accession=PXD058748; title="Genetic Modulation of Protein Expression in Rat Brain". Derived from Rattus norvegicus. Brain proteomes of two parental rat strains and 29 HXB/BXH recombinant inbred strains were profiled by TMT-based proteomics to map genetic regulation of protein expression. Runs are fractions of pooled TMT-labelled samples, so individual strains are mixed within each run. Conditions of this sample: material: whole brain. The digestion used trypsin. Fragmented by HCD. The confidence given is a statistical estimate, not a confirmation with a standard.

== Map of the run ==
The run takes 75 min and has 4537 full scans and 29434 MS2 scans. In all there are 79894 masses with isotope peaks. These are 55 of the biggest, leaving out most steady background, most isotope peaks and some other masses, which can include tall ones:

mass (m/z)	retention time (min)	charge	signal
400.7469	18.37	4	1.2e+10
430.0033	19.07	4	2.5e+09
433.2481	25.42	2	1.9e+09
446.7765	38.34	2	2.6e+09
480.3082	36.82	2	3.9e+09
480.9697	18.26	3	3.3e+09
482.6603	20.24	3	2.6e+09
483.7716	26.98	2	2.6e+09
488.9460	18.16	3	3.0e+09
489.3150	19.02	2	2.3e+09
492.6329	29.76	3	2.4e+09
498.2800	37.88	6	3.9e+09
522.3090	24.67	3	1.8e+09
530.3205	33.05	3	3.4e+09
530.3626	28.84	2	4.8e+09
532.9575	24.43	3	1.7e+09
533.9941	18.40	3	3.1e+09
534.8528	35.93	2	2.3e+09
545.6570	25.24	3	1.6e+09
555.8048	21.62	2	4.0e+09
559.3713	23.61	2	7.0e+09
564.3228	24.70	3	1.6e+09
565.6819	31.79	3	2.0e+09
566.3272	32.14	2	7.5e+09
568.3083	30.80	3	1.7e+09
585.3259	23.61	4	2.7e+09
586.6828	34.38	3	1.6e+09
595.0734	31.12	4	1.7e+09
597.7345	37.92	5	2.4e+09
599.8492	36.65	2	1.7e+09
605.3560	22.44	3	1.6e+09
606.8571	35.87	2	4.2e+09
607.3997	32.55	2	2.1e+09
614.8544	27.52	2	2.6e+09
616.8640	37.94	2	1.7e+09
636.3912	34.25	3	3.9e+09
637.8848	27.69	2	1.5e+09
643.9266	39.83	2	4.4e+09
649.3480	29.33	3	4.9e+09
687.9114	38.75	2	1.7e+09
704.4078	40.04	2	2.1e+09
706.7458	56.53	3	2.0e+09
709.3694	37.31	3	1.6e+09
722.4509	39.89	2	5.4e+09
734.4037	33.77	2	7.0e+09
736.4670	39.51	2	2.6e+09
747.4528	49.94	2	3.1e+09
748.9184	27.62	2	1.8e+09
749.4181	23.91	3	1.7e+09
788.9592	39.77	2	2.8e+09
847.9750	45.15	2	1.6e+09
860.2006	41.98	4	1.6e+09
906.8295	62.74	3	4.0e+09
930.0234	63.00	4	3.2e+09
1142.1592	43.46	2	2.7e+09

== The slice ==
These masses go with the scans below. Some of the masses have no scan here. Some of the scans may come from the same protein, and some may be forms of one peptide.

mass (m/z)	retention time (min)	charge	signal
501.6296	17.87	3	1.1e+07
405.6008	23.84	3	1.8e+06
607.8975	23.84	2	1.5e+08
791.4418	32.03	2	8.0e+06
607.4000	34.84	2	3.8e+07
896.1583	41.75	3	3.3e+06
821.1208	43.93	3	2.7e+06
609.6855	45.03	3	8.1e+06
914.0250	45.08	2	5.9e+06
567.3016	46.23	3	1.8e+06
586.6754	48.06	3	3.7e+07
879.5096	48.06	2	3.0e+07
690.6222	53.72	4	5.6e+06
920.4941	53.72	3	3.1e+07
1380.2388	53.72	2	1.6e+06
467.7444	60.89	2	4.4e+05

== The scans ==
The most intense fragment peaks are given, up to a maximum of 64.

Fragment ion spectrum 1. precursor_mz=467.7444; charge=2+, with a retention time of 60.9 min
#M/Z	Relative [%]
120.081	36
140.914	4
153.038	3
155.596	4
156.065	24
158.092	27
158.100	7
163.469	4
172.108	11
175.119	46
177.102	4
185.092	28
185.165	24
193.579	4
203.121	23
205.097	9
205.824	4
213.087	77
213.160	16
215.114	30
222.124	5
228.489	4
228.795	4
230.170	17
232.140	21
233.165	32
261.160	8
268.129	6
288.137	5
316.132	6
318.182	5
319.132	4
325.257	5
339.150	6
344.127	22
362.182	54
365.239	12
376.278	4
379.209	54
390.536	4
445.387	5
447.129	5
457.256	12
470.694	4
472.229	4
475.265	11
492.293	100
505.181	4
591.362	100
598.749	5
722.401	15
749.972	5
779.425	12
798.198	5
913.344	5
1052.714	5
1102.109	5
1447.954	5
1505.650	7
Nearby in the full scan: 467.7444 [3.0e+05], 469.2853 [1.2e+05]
Top candidate: [Acetyl]-P[Oxidation]GMVLFGR
Reliability: 99%
From: Diacylglycerol lipase-beta (Daglb, P0C1S9)
Identified fragments:
| m/z | ion |
|---|---|
| 175.119 | y1 |
| 232.140 | y2 |
| 379.209 | y3 |
| 492.293 | y4 |
| 591.362 | y5 |
| 722.401 | y6 |
| 779.425 | y7 |
| 156.065 | b1 |
| 213.087 | b2 |
| 344.127 | b3 |
| 158.092 | y1-17 |
| 215.114 | y2-17 |
| 362.182 | y3-17 |
| 475.265 | y4-17 |
| 185.092 | a2 |
| 316.132 | a3 |
| 177.102 | internal-FG-28 |
| 185.165 | internal-VL-28 |
| 205.097 | internal-FG |
| 213.160 | internal-VL |
| 233.165 | internal-LF-28 |
| 261.160 | internal-LF |
| 288.137 | internal-GMV |
| 318.182 | internal-LFG |
| 120.081 | immonium F |

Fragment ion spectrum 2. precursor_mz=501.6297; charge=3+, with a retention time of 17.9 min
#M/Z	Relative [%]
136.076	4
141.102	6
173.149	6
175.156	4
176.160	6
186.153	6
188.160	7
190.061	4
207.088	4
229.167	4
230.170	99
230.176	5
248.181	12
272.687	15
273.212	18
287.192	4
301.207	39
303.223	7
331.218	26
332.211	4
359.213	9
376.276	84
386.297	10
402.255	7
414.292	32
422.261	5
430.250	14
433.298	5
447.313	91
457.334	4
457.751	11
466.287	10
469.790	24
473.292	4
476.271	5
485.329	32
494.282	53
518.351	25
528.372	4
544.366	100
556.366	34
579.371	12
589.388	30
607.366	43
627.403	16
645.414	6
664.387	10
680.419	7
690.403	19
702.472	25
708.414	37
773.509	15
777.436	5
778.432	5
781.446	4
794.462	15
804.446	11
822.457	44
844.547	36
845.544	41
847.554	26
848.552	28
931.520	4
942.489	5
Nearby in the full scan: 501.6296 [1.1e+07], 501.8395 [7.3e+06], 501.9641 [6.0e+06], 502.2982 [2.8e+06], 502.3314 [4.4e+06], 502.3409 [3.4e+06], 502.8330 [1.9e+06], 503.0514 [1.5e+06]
Top candidate: [TMT6plex]-TYLTNHPAK[TMT6plex]
Reliability: 99%
From: WD repeat and FYVE domain-containing protein 3 (Wdfy3, A0A8I6A7K7)
Identified fragments:
| m/z | ion |
|---|---|
| 376.276 | y1 |
| 447.313 | y2 |
| 544.366 | y3 |
| 272.687 | y3(2+) |
| 331.218 | b1 |
| 494.282 | b2 |
| 607.366 | b3 |
| 708.414 | b4 |
| 822.457 | b5 |
| 476.271 | b2-18 |
| 690.403 | b4-18 |
| 804.446 | b5-18 |
| 942.489 | b6-17 |
| 303.223 | a1 |
| 466.287 | a2 |
| 579.371 | a3 |
| 680.419 | a4 |
| 794.462 | a5 |
| 136.076 | immonium Y |
| 230.170 | intact tag |

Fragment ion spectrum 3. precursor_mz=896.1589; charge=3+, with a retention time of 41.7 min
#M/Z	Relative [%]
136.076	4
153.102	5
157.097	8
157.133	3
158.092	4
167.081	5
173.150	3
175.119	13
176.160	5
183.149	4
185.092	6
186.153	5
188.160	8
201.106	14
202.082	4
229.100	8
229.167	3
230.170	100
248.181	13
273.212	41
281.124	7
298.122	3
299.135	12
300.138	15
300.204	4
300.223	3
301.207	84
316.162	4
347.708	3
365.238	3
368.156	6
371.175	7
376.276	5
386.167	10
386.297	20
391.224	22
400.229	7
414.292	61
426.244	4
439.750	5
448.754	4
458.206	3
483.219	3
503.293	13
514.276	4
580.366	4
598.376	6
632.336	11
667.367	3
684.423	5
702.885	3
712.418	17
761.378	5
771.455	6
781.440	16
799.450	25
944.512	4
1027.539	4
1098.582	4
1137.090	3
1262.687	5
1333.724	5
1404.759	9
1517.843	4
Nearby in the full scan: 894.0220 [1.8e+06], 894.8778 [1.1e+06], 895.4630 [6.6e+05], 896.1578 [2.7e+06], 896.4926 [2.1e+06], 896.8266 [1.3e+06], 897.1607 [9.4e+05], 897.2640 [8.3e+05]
Top candidate: [TMT6plex]-ALPSNSPMAALAASGK[TMT6plex]EEGLSAR
Reliability: 99%
From: Vesicle-associated membrane protein-associated protein B (Vapb, Q9Z269)
Identified fragments:
| m/z | ion |
|---|---|
| 175.119 | y1 |
| 503.293 | y5 |
| 632.336 | y6 |
| 761.378 | y7 |
| 1262.687 | y10 |
| 1333.724 | y11 |
| 667.367 | y11(2+) |
| 1404.759 | y12 |
| 702.885 | y12(2+) |
| 1517.843 | y13 |
| 944.512 | y17(2+) |
| 1137.090 | y21(2+) |
| 301.207 | b1 |
| 414.292 | b2 |
| 598.376 | b4 |
| 712.418 | b5 |
| 799.450 | b6 |
| 1027.539 | b8 |
| 1098.582 | b9 |
| 158.092 | y1-17 |
| 316.162 | y3-17 |
| 580.366 | b4-18 |
| 781.440 | b6-18 |
| 273.212 | a1 |
| 386.297 | a2 |
| 684.423 | a5 |
| 771.455 | a6 |
| 157.097 | internal-PS-28 |
| 167.081 | internal-PS-18 |
| 185.092 | internal-PS |
| 201.106 | internal-PM-28 |
| 202.082 | internal-SN |
| 229.100 | internal-PM |
| 281.124 | internal-PSN-18 |
| 299.135 | internal-PSN |
| 300.138 | internal-PMA |
| 371.175 | internal-PMAA |
| 386.167 | internal-PSNS |
| 483.219 | internal-PSNSP |
| 230.170 | intact tag |

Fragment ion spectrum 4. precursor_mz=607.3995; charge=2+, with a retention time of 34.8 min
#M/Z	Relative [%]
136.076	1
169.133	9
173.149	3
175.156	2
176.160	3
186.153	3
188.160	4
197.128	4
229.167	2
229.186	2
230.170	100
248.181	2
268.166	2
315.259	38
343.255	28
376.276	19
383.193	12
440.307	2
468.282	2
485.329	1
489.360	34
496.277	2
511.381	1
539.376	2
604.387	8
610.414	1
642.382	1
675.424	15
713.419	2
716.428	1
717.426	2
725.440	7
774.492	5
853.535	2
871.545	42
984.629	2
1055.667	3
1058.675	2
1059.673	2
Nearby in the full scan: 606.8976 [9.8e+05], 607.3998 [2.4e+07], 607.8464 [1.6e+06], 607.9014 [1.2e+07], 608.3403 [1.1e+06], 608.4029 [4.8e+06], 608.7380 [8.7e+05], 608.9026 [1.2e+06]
Top candidate: [TMT6plex]-LPVADIK[TMT6plex]
Reliability: 50%
Runners-up: [TMT6plex]-IPVADIK[TMT6plex], probability 50%
From: Engulfment and cell motility 2 (Elmo2, A0A8I6G6K9)
Identified fragments for the first candidate:
| m/z | ion |
|---|---|
| 376.276 | y1 |
| 489.360 | y2 |
| 604.387 | y3 |
| 675.424 | y4 |
| 774.492 | y5 |
| 871.545 | y6 |
| 343.255 | b1 |
| 440.307 | b2 |
| 539.376 | b3 |
| 610.414 | b4 |
| 725.440 | b5 |
| 853.535 | y6-18 |
| 315.259 | a1 |
| 511.381 | a3 |
| 169.133 | internal-PV-28 |
| 197.128 | internal-PV |
| 268.166 | internal-PVA |
| 383.193 | internal-PVAD |
| 496.277 | internal-PVADI |
| 230.170 | intact tag |

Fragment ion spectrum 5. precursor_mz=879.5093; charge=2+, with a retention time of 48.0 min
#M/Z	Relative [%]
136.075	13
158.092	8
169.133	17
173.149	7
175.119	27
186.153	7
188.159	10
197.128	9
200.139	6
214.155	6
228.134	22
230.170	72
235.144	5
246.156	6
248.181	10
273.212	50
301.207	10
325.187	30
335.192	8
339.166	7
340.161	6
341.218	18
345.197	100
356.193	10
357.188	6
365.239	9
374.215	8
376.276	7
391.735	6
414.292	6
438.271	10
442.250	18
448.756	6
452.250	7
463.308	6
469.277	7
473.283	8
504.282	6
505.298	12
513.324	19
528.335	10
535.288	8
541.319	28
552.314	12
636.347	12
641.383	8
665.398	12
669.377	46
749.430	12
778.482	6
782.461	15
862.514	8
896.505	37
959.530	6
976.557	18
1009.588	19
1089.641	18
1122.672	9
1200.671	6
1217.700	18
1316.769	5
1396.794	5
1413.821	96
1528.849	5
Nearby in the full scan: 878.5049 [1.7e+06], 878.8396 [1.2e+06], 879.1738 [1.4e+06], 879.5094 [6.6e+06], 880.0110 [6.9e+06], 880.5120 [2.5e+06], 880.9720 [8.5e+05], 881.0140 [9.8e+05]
Top candidate: [TMT6plex]-DPVQLNLLYVQAR
Reliability: 99%
From: Talin 2 (Tln2, A0A8I5Y6H9)
Identified fragments:
| m/z | ion |
|---|---|
| 175.119 | y1 |
| 246.156 | y2 |
| 374.215 | y3 |
| 473.283 | y4 |
| 636.347 | y5 |
| 749.430 | y6 |
| 862.514 | y7 |
| 976.557 | y8 |
| 1089.641 | y9 |
| 1217.700 | y10 |
| 1316.769 | y11 |
| 1413.821 | y12 |
| 345.197 | b1 |
| 442.250 | b2 |
| 541.319 | b3 |
| 669.377 | b4 |
| 782.461 | b5 |
| 896.505 | b6 |
| 1009.588 | b7 |
| 1122.672 | b8 |
| 158.092 | y1-17 |
| 357.188 | y3-17 |
| 959.530 | y8-17 |
| 1200.671 | y10-17 |
| 1396.794 | y12-17 |
| 513.324 | a3 |
| 641.383 | a4 |
| 169.133 | internal-PV-28 |
| 197.128 | internal-PV |
| 200.139 | internal-VQ-28 |
| 228.134 | internal-VQ |
| 325.187 | internal-PVQ |
| 341.218 | internal-VQL |
| 356.193 | internal-QLN |
| 438.271 | internal-PVQL |
| 469.277 | internal-QLNL |
| 504.282 | internal-NLLY |
| 552.314 | internal-PVQLN |
| 665.398 | internal-PVQLNL |
| 136.075 | immonium Y |
| 230.170 | intact tag |

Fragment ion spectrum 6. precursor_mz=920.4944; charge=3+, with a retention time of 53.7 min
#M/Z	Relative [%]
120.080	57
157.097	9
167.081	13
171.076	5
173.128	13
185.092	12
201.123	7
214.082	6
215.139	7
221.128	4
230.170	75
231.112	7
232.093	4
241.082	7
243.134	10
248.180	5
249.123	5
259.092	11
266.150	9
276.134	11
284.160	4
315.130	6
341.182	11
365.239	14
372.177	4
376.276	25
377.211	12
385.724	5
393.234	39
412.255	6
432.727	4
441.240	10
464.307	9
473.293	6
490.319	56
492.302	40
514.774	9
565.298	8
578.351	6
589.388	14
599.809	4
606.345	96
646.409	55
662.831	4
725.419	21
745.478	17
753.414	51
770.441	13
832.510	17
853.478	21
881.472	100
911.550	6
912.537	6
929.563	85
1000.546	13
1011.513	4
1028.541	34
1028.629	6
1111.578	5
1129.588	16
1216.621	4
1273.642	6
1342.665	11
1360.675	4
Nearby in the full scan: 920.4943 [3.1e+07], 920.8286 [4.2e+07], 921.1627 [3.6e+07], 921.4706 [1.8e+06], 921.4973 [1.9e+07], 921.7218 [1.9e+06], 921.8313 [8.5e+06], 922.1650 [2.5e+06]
Top candidate: [TMT6plex]-YVNFQFTSGSLEEVPSVGVNK[TMT6plex]
Reliability: 99%
From: Biliverdin reductase A (Blvra, P46844)
Identified fragments:
| m/z | ion |
|---|---|
| 376.276 | y1 |
| 490.319 | y2 |
| 589.388 | y3 |
| 646.409 | y4 |
| 745.478 | y5 |
| 832.510 | y6 |
| 929.563 | y7 |
| 1028.629 | y8 |
| 393.234 | b1 |
| 492.302 | b2 |
| 606.345 | b3 |
| 753.414 | b4 |
| 881.472 | b5 |
| 1028.541 | b6 |
| 1129.588 | b7 |
| 1216.621 | b8 |
| 1273.642 | b9 |
| 1360.675 | b10 |
| 473.293 | y2-17 |
| 911.550 | y7-18 |
| 912.537 | y7-17 |
| 1011.513 | b6-17 |
| 1111.578 | b7-18 |
| 1342.665 | b10-18 |
| 365.239 | a1 |
| 464.307 | a2 |
| 578.351 | a3 |
| 725.419 | a4 |
| 853.478 | a5 |
| 1000.546 | a6 |
| 157.097 | internal-VG |
| 167.081 | internal-PS-18 |
| 173.128 | internal-SL-28 |
| 185.092 | internal-PS |
| 201.123 | internal-SL |
| 214.082 | internal-SGS-18 |
| 215.139 | internal-LE-28 |
| 221.128 | internal-FT-28 |
| 231.112 | internal-FT-18 |
| 232.093 | internal-SGS |
| 241.082 | internal-EE-18 |
| 243.134 | internal-LE |
| 249.123 | internal-FT |
| 259.092 | internal-EE |
| 266.150 | internal-VPS-18 |
| 276.134 | internal-FQ |
| 284.160 | internal-VPS |
| 341.182 | internal-PSVG |
| 372.177 | internal-LEE |
| 120.080 | immonium F |
| 230.170 | intact tag |

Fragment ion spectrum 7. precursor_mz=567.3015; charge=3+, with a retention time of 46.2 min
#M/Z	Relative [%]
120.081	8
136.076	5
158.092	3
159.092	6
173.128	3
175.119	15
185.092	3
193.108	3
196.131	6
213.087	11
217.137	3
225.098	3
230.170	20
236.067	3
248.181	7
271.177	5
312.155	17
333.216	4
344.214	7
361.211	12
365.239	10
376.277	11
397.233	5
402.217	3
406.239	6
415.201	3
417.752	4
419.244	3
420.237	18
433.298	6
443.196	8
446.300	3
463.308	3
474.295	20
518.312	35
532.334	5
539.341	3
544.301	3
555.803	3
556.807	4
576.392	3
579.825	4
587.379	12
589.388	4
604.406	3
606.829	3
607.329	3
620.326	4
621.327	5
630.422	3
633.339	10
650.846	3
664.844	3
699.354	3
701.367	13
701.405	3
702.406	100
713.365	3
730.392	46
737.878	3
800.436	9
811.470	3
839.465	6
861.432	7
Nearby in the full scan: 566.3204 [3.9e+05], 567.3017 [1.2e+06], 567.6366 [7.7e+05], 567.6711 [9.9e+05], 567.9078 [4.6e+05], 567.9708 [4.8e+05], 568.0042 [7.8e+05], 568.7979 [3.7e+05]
Top candidate: [TMT6plex]-MLIDHMPDVMIR
Reliability: 99%
From: Diacylglycerol lipase-beta (Daglb, P0C1S9)
Identified fragments:
| m/z | ion |
|---|---|
| 175.119 | y1 |
| 419.244 | y3 |
| 518.312 | y4 |
| 633.339 | y5 |
| 730.392 | y6 |
| 861.432 | y7 |
| 361.211 | b1 |
| 474.295 | b2 |
| 587.379 | b3 |
| 702.406 | b4 |
| 839.465 | b5 |
| 420.237 | b5(2+) |
| 158.092 | y1-17 |
| 271.177 | y2-17 |
| 402.217 | y3-17 |
| 713.365 | y6-17 |
| 333.216 | a1 |
| 446.300 | a2 |
| 811.470 | a5 |
| 185.092 | internal-PD-28 |
| 213.087 | internal-PD |
| 312.155 | internal-PDV |
| 443.196 | internal-MPDV |
| 230.170 | intact tag |

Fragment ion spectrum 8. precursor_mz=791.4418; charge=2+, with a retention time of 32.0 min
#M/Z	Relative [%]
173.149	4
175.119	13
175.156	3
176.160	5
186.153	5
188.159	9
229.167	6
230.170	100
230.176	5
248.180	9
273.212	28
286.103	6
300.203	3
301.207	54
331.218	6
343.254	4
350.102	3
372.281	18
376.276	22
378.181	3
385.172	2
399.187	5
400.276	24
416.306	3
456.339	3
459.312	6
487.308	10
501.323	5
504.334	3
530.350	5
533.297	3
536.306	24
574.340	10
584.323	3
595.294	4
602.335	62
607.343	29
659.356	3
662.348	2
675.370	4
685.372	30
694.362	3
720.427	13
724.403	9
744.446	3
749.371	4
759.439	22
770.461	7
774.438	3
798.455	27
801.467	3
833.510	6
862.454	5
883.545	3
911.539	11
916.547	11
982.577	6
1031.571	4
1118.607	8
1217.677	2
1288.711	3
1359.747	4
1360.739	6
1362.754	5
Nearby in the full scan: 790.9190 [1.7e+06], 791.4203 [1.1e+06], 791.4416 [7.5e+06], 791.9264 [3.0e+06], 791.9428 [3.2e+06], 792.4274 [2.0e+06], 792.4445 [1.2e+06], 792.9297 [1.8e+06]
Top candidate: [TMT6plex]-AVSDM[Oxidation]LIAC[Carbamidomethyl]K[TMT6plex]
Reliability: 99%
From: Talin 2 (Tln2, A0A8I5Y6H9)
Identified fragments:
| m/z | ion |
|---|---|
| 376.276 | y1 |
| 536.306 | y2 |
| 607.343 | y3 |
| 720.427 | y4 |
| 833.510 | y5 |
| 301.207 | b1 |
| 400.276 | b2 |
| 487.308 | b3 |
| 602.335 | b4 |
| 749.371 | b5 |
| 862.454 | b6 |
| 916.547 | y6-64 |
| 1031.571 | y7-64 |
| 1118.607 | y8-64 |
| 1217.677 | y9-64 |
| 584.323 | b4-18 |
| 685.372 | b5-64 |
| 798.455 | b6-64 |
| 911.539 | b7-64 |
| 982.577 | b8-64 |
| 273.212 | a1 |
| 372.281 | a2 |
| 459.312 | a3 |
| 574.340 | a4 |
| 759.439 | prec-64(2+) |
| 350.102 | internal-SDM[Oxidation] |
| 230.170 | intact tag |

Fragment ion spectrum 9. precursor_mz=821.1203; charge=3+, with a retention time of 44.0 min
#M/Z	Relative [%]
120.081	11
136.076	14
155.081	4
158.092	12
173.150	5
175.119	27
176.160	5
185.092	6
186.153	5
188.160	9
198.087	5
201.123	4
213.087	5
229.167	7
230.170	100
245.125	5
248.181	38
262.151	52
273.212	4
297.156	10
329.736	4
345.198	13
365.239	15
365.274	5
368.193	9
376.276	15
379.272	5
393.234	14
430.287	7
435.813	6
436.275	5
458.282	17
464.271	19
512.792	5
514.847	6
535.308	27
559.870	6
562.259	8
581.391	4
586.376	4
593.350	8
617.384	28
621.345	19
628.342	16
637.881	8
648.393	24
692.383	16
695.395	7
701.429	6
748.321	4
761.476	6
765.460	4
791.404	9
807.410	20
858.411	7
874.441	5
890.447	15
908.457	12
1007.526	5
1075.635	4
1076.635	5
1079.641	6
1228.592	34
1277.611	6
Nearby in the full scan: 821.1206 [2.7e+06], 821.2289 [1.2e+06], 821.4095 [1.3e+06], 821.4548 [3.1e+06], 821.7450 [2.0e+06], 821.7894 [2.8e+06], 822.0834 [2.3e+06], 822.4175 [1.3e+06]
Top candidate: [TMT6plex]-YAALLK[TMT6plex]DPAQALGEQGDSR
Reliability: 99%
From: WD repeat and FYVE domain-containing protein 3 (Wdfy3, A0A8I6A7K7)
Identified fragments:
| m/z | ion |
|---|---|
| 175.119 | y1 |
| 262.151 | y2 |
| 562.259 | y5 |
| 748.321 | y7 |
| 1228.592 | y12 |
| 393.234 | b1 |
| 464.271 | b2 |
| 535.308 | b3 |
| 648.393 | b4 |
| 761.476 | b5 |
| 559.870 | b6(2+) |
| 617.384 | b7(2+) |
| 701.429 | b9(2+) |
| 765.460 | b10(2+) |
| 158.092 | y1-17 |
| 245.125 | y2-17 |
| 365.239 | a1 |
| 436.275 | a2 |
| 297.156 | internal-PAQ |
| 368.193 | internal-PAQA |
| 586.376 | internal-LK[TMT6plex]D |
| 136.076 | immonium Y |
| 230.170 | intact tag |
Another precursor seems to contribute: [TMT6plex]-DLYANTVLSGGTTM[Oxidation]YPGIADR (3+), giving b2 458.282, b3 621.345, y6 628.342, b4 692.383, y7 791.404

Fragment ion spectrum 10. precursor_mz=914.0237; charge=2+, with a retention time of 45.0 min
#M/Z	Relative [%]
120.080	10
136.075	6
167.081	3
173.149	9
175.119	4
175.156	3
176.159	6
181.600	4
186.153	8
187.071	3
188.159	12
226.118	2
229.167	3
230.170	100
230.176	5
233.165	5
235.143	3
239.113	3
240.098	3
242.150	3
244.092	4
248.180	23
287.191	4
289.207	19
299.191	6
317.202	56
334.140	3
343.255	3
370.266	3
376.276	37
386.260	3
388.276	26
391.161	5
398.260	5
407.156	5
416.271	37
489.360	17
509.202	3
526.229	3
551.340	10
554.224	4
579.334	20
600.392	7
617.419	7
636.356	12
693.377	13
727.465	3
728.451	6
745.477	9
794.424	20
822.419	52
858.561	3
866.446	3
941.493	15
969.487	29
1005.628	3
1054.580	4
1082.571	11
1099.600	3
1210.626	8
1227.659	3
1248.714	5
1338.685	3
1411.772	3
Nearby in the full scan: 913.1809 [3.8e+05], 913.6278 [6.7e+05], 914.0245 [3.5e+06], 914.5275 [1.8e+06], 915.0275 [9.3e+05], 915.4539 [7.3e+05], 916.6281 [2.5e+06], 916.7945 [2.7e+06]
Top candidate: [TMT6plex]-SVYGGEFIQQLK[TMT6plex]
Reliability: 99%
From: Regulation of nuclear pre-mRNA domain-containing protein (Rprd1b, B5DEK0)
Identified fragments:
| m/z | ion |
|---|---|
| 376.276 | y1 |
| 489.360 | y2 |
| 617.419 | y3 |
| 745.477 | y4 |
| 858.561 | y5 |
| 1005.628 | y6 |
| 1248.714 | y9 |
| 1411.772 | y10 |
| 317.202 | b1 |
| 416.271 | b2 |
| 579.334 | b3 |
| 636.356 | b4 |
| 693.377 | b5 |
| 822.419 | b6 |
| 969.487 | b7 |
| 1082.571 | b8 |
| 1210.626 | b9 |
| 1338.685 | b10 |
| 600.392 | y3-17 |
| 727.465 | y4-18 |
| 728.451 | y4-17 |
| 398.260 | b2-18 |
| 289.207 | a1 |
| 388.276 | a2 |
| 551.340 | a3 |
| 794.424 | a6 |
| 941.493 | a7 |
| 1054.580 | a8 |
| 187.071 | internal-GE |
| 242.150 | internal-IQ |
| 244.092 | internal-GGE |
| 334.140 | internal-GEF |
| 391.161 | internal-GGEF |
| 407.156 | internal-YGGE |
| 120.080 | immonium F |
| 136.075 | immonium Y |
| 230.170 | intact tag |

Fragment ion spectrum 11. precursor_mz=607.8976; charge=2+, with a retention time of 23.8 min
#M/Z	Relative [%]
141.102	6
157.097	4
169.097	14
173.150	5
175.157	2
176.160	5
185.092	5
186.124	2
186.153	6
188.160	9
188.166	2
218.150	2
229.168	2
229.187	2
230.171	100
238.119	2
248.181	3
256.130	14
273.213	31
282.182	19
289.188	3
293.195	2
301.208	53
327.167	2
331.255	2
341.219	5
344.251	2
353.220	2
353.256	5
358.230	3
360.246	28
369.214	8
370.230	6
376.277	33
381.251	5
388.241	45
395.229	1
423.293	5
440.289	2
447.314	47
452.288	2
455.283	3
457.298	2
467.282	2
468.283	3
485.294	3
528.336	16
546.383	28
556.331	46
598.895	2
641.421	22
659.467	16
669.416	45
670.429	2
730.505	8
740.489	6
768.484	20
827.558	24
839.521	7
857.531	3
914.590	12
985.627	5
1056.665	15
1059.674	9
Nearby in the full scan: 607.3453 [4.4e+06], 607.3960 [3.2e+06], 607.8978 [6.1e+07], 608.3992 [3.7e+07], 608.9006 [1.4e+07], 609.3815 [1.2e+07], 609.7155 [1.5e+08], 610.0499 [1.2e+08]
Top candidate: [TMT6plex]-ASPALVAK[TMT6plex]
Reliability: 99%
From: RCG55706 (Stam, A0A0G2K9W6)
Identified fragments:
| m/z | ion |
|---|---|
| 376.277 | y1 |
| 447.314 | y2 |
| 546.383 | y3 |
| 659.467 | y4 |
| 730.505 | y5 |
| 827.558 | y6 |
| 914.590 | y7 |
| 301.208 | b1 |
| 388.241 | b2 |
| 485.294 | b3 |
| 556.331 | b4 |
| 669.416 | b5 |
| 768.484 | b6 |
| 839.521 | b7 |
| 370.230 | b2-18 |
| 467.282 | b3-18 |
| 273.213 | a1 |
| 360.246 | a2 |
| 457.298 | a3 |
| 528.336 | a4 |
| 641.421 | a5 |
| 740.489 | a6 |
| 598.895 | prec-18(2+) |
| 141.102 | internal-PA-28 |
| 157.097 | internal-SP-28 |
| 169.097 | internal-PA |
| 185.092 | internal-SP |
| 238.119 | internal-SPA-18 |
| 256.130 | internal-SPA |
| 282.182 | internal-PAL |
| 369.214 | internal-SPAL |
| 381.251 | internal-PALV |
| 452.288 | internal-PALVA |
| 230.171 | intact tag |

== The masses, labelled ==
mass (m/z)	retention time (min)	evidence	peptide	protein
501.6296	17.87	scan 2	[TMT6plex]-TYLTNHPAK[TMT6plex]	Wdfy3
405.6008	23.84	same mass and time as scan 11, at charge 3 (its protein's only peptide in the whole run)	[TMT6plex]-ASPALVAK[TMT6plex]	Stam (rests on one peptide)
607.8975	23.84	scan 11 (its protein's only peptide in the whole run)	[TMT6plex]-ASPALVAK[TMT6plex]	Stam (rests on one peptide)
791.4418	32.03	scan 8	[TMT6plex]-AVSDM[Oxidation]LIAC[Carbamidomethyl]K[TMT6plex]	Tln2
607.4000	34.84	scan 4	[TMT6plex]-LPVADIK[TMT6plex] (I or L uncertain)	Elmo2
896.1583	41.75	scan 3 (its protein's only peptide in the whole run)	[TMT6plex]-ALPSNSPMAALAASGK[TMT6plex]EEGLSAR	Vapb (rests on one peptide)
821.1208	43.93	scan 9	[TMT6plex]-YAALLK[TMT6plex]DPAQALGEQGDSR	Wdfy3
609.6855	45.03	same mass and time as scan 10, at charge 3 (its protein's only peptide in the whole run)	[TMT6plex]-SVYGGEFIQQLK[TMT6plex]	Rprd1b (rests on one peptide)
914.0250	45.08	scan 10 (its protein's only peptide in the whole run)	[TMT6plex]-SVYGGEFIQQLK[TMT6plex]	Rprd1b (rests on one peptide)
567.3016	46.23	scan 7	[TMT6plex]-MLIDHMPDVMIR	Daglb
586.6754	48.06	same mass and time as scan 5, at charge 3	[TMT6plex]-DPVQLNLLYVQAR	Tln2
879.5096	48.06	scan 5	[TMT6plex]-DPVQLNLLYVQAR	Tln2
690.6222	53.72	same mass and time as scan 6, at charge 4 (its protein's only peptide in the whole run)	[TMT6plex]-YVNFQFTSGSLEEVPSVGVNK[TMT6plex]	Blvra (rests on one peptide)
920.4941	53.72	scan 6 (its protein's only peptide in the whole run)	[TMT6plex]-YVNFQFTSGSLEEVPSVGVNK[TMT6plex]	Blvra (rests on one peptide)
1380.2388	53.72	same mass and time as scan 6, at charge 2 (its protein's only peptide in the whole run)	[TMT6plex]-YVNFQFTSGSLEEVPSVGVNK[TMT6plex]	Blvra (rests on one peptide)
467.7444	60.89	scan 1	[Acetyl]-P[Oxidation]GMVLFGR	Daglb

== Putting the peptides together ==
- Scans 1 and 7: 2 peptides of Diacylglycerol lipase-beta (Daglb, P0C1S9). These scans cover residues 2-9 and 633-644 of its 668 residues.
- Scans 2 and 9: 2 peptides of WD repeat and FYVE domain-containing protein 3 (Wdfy3, A0A8I6A7K7). These scans cover residues 516-534 and 1951-1959 of its 3525 residues.
- Scans 5 and 8: 2 peptides of Talin 2 (Tln2, A0A8I5Y6H9). These scans cover residues 212-224 and 2206-2215 of its 2536 residues.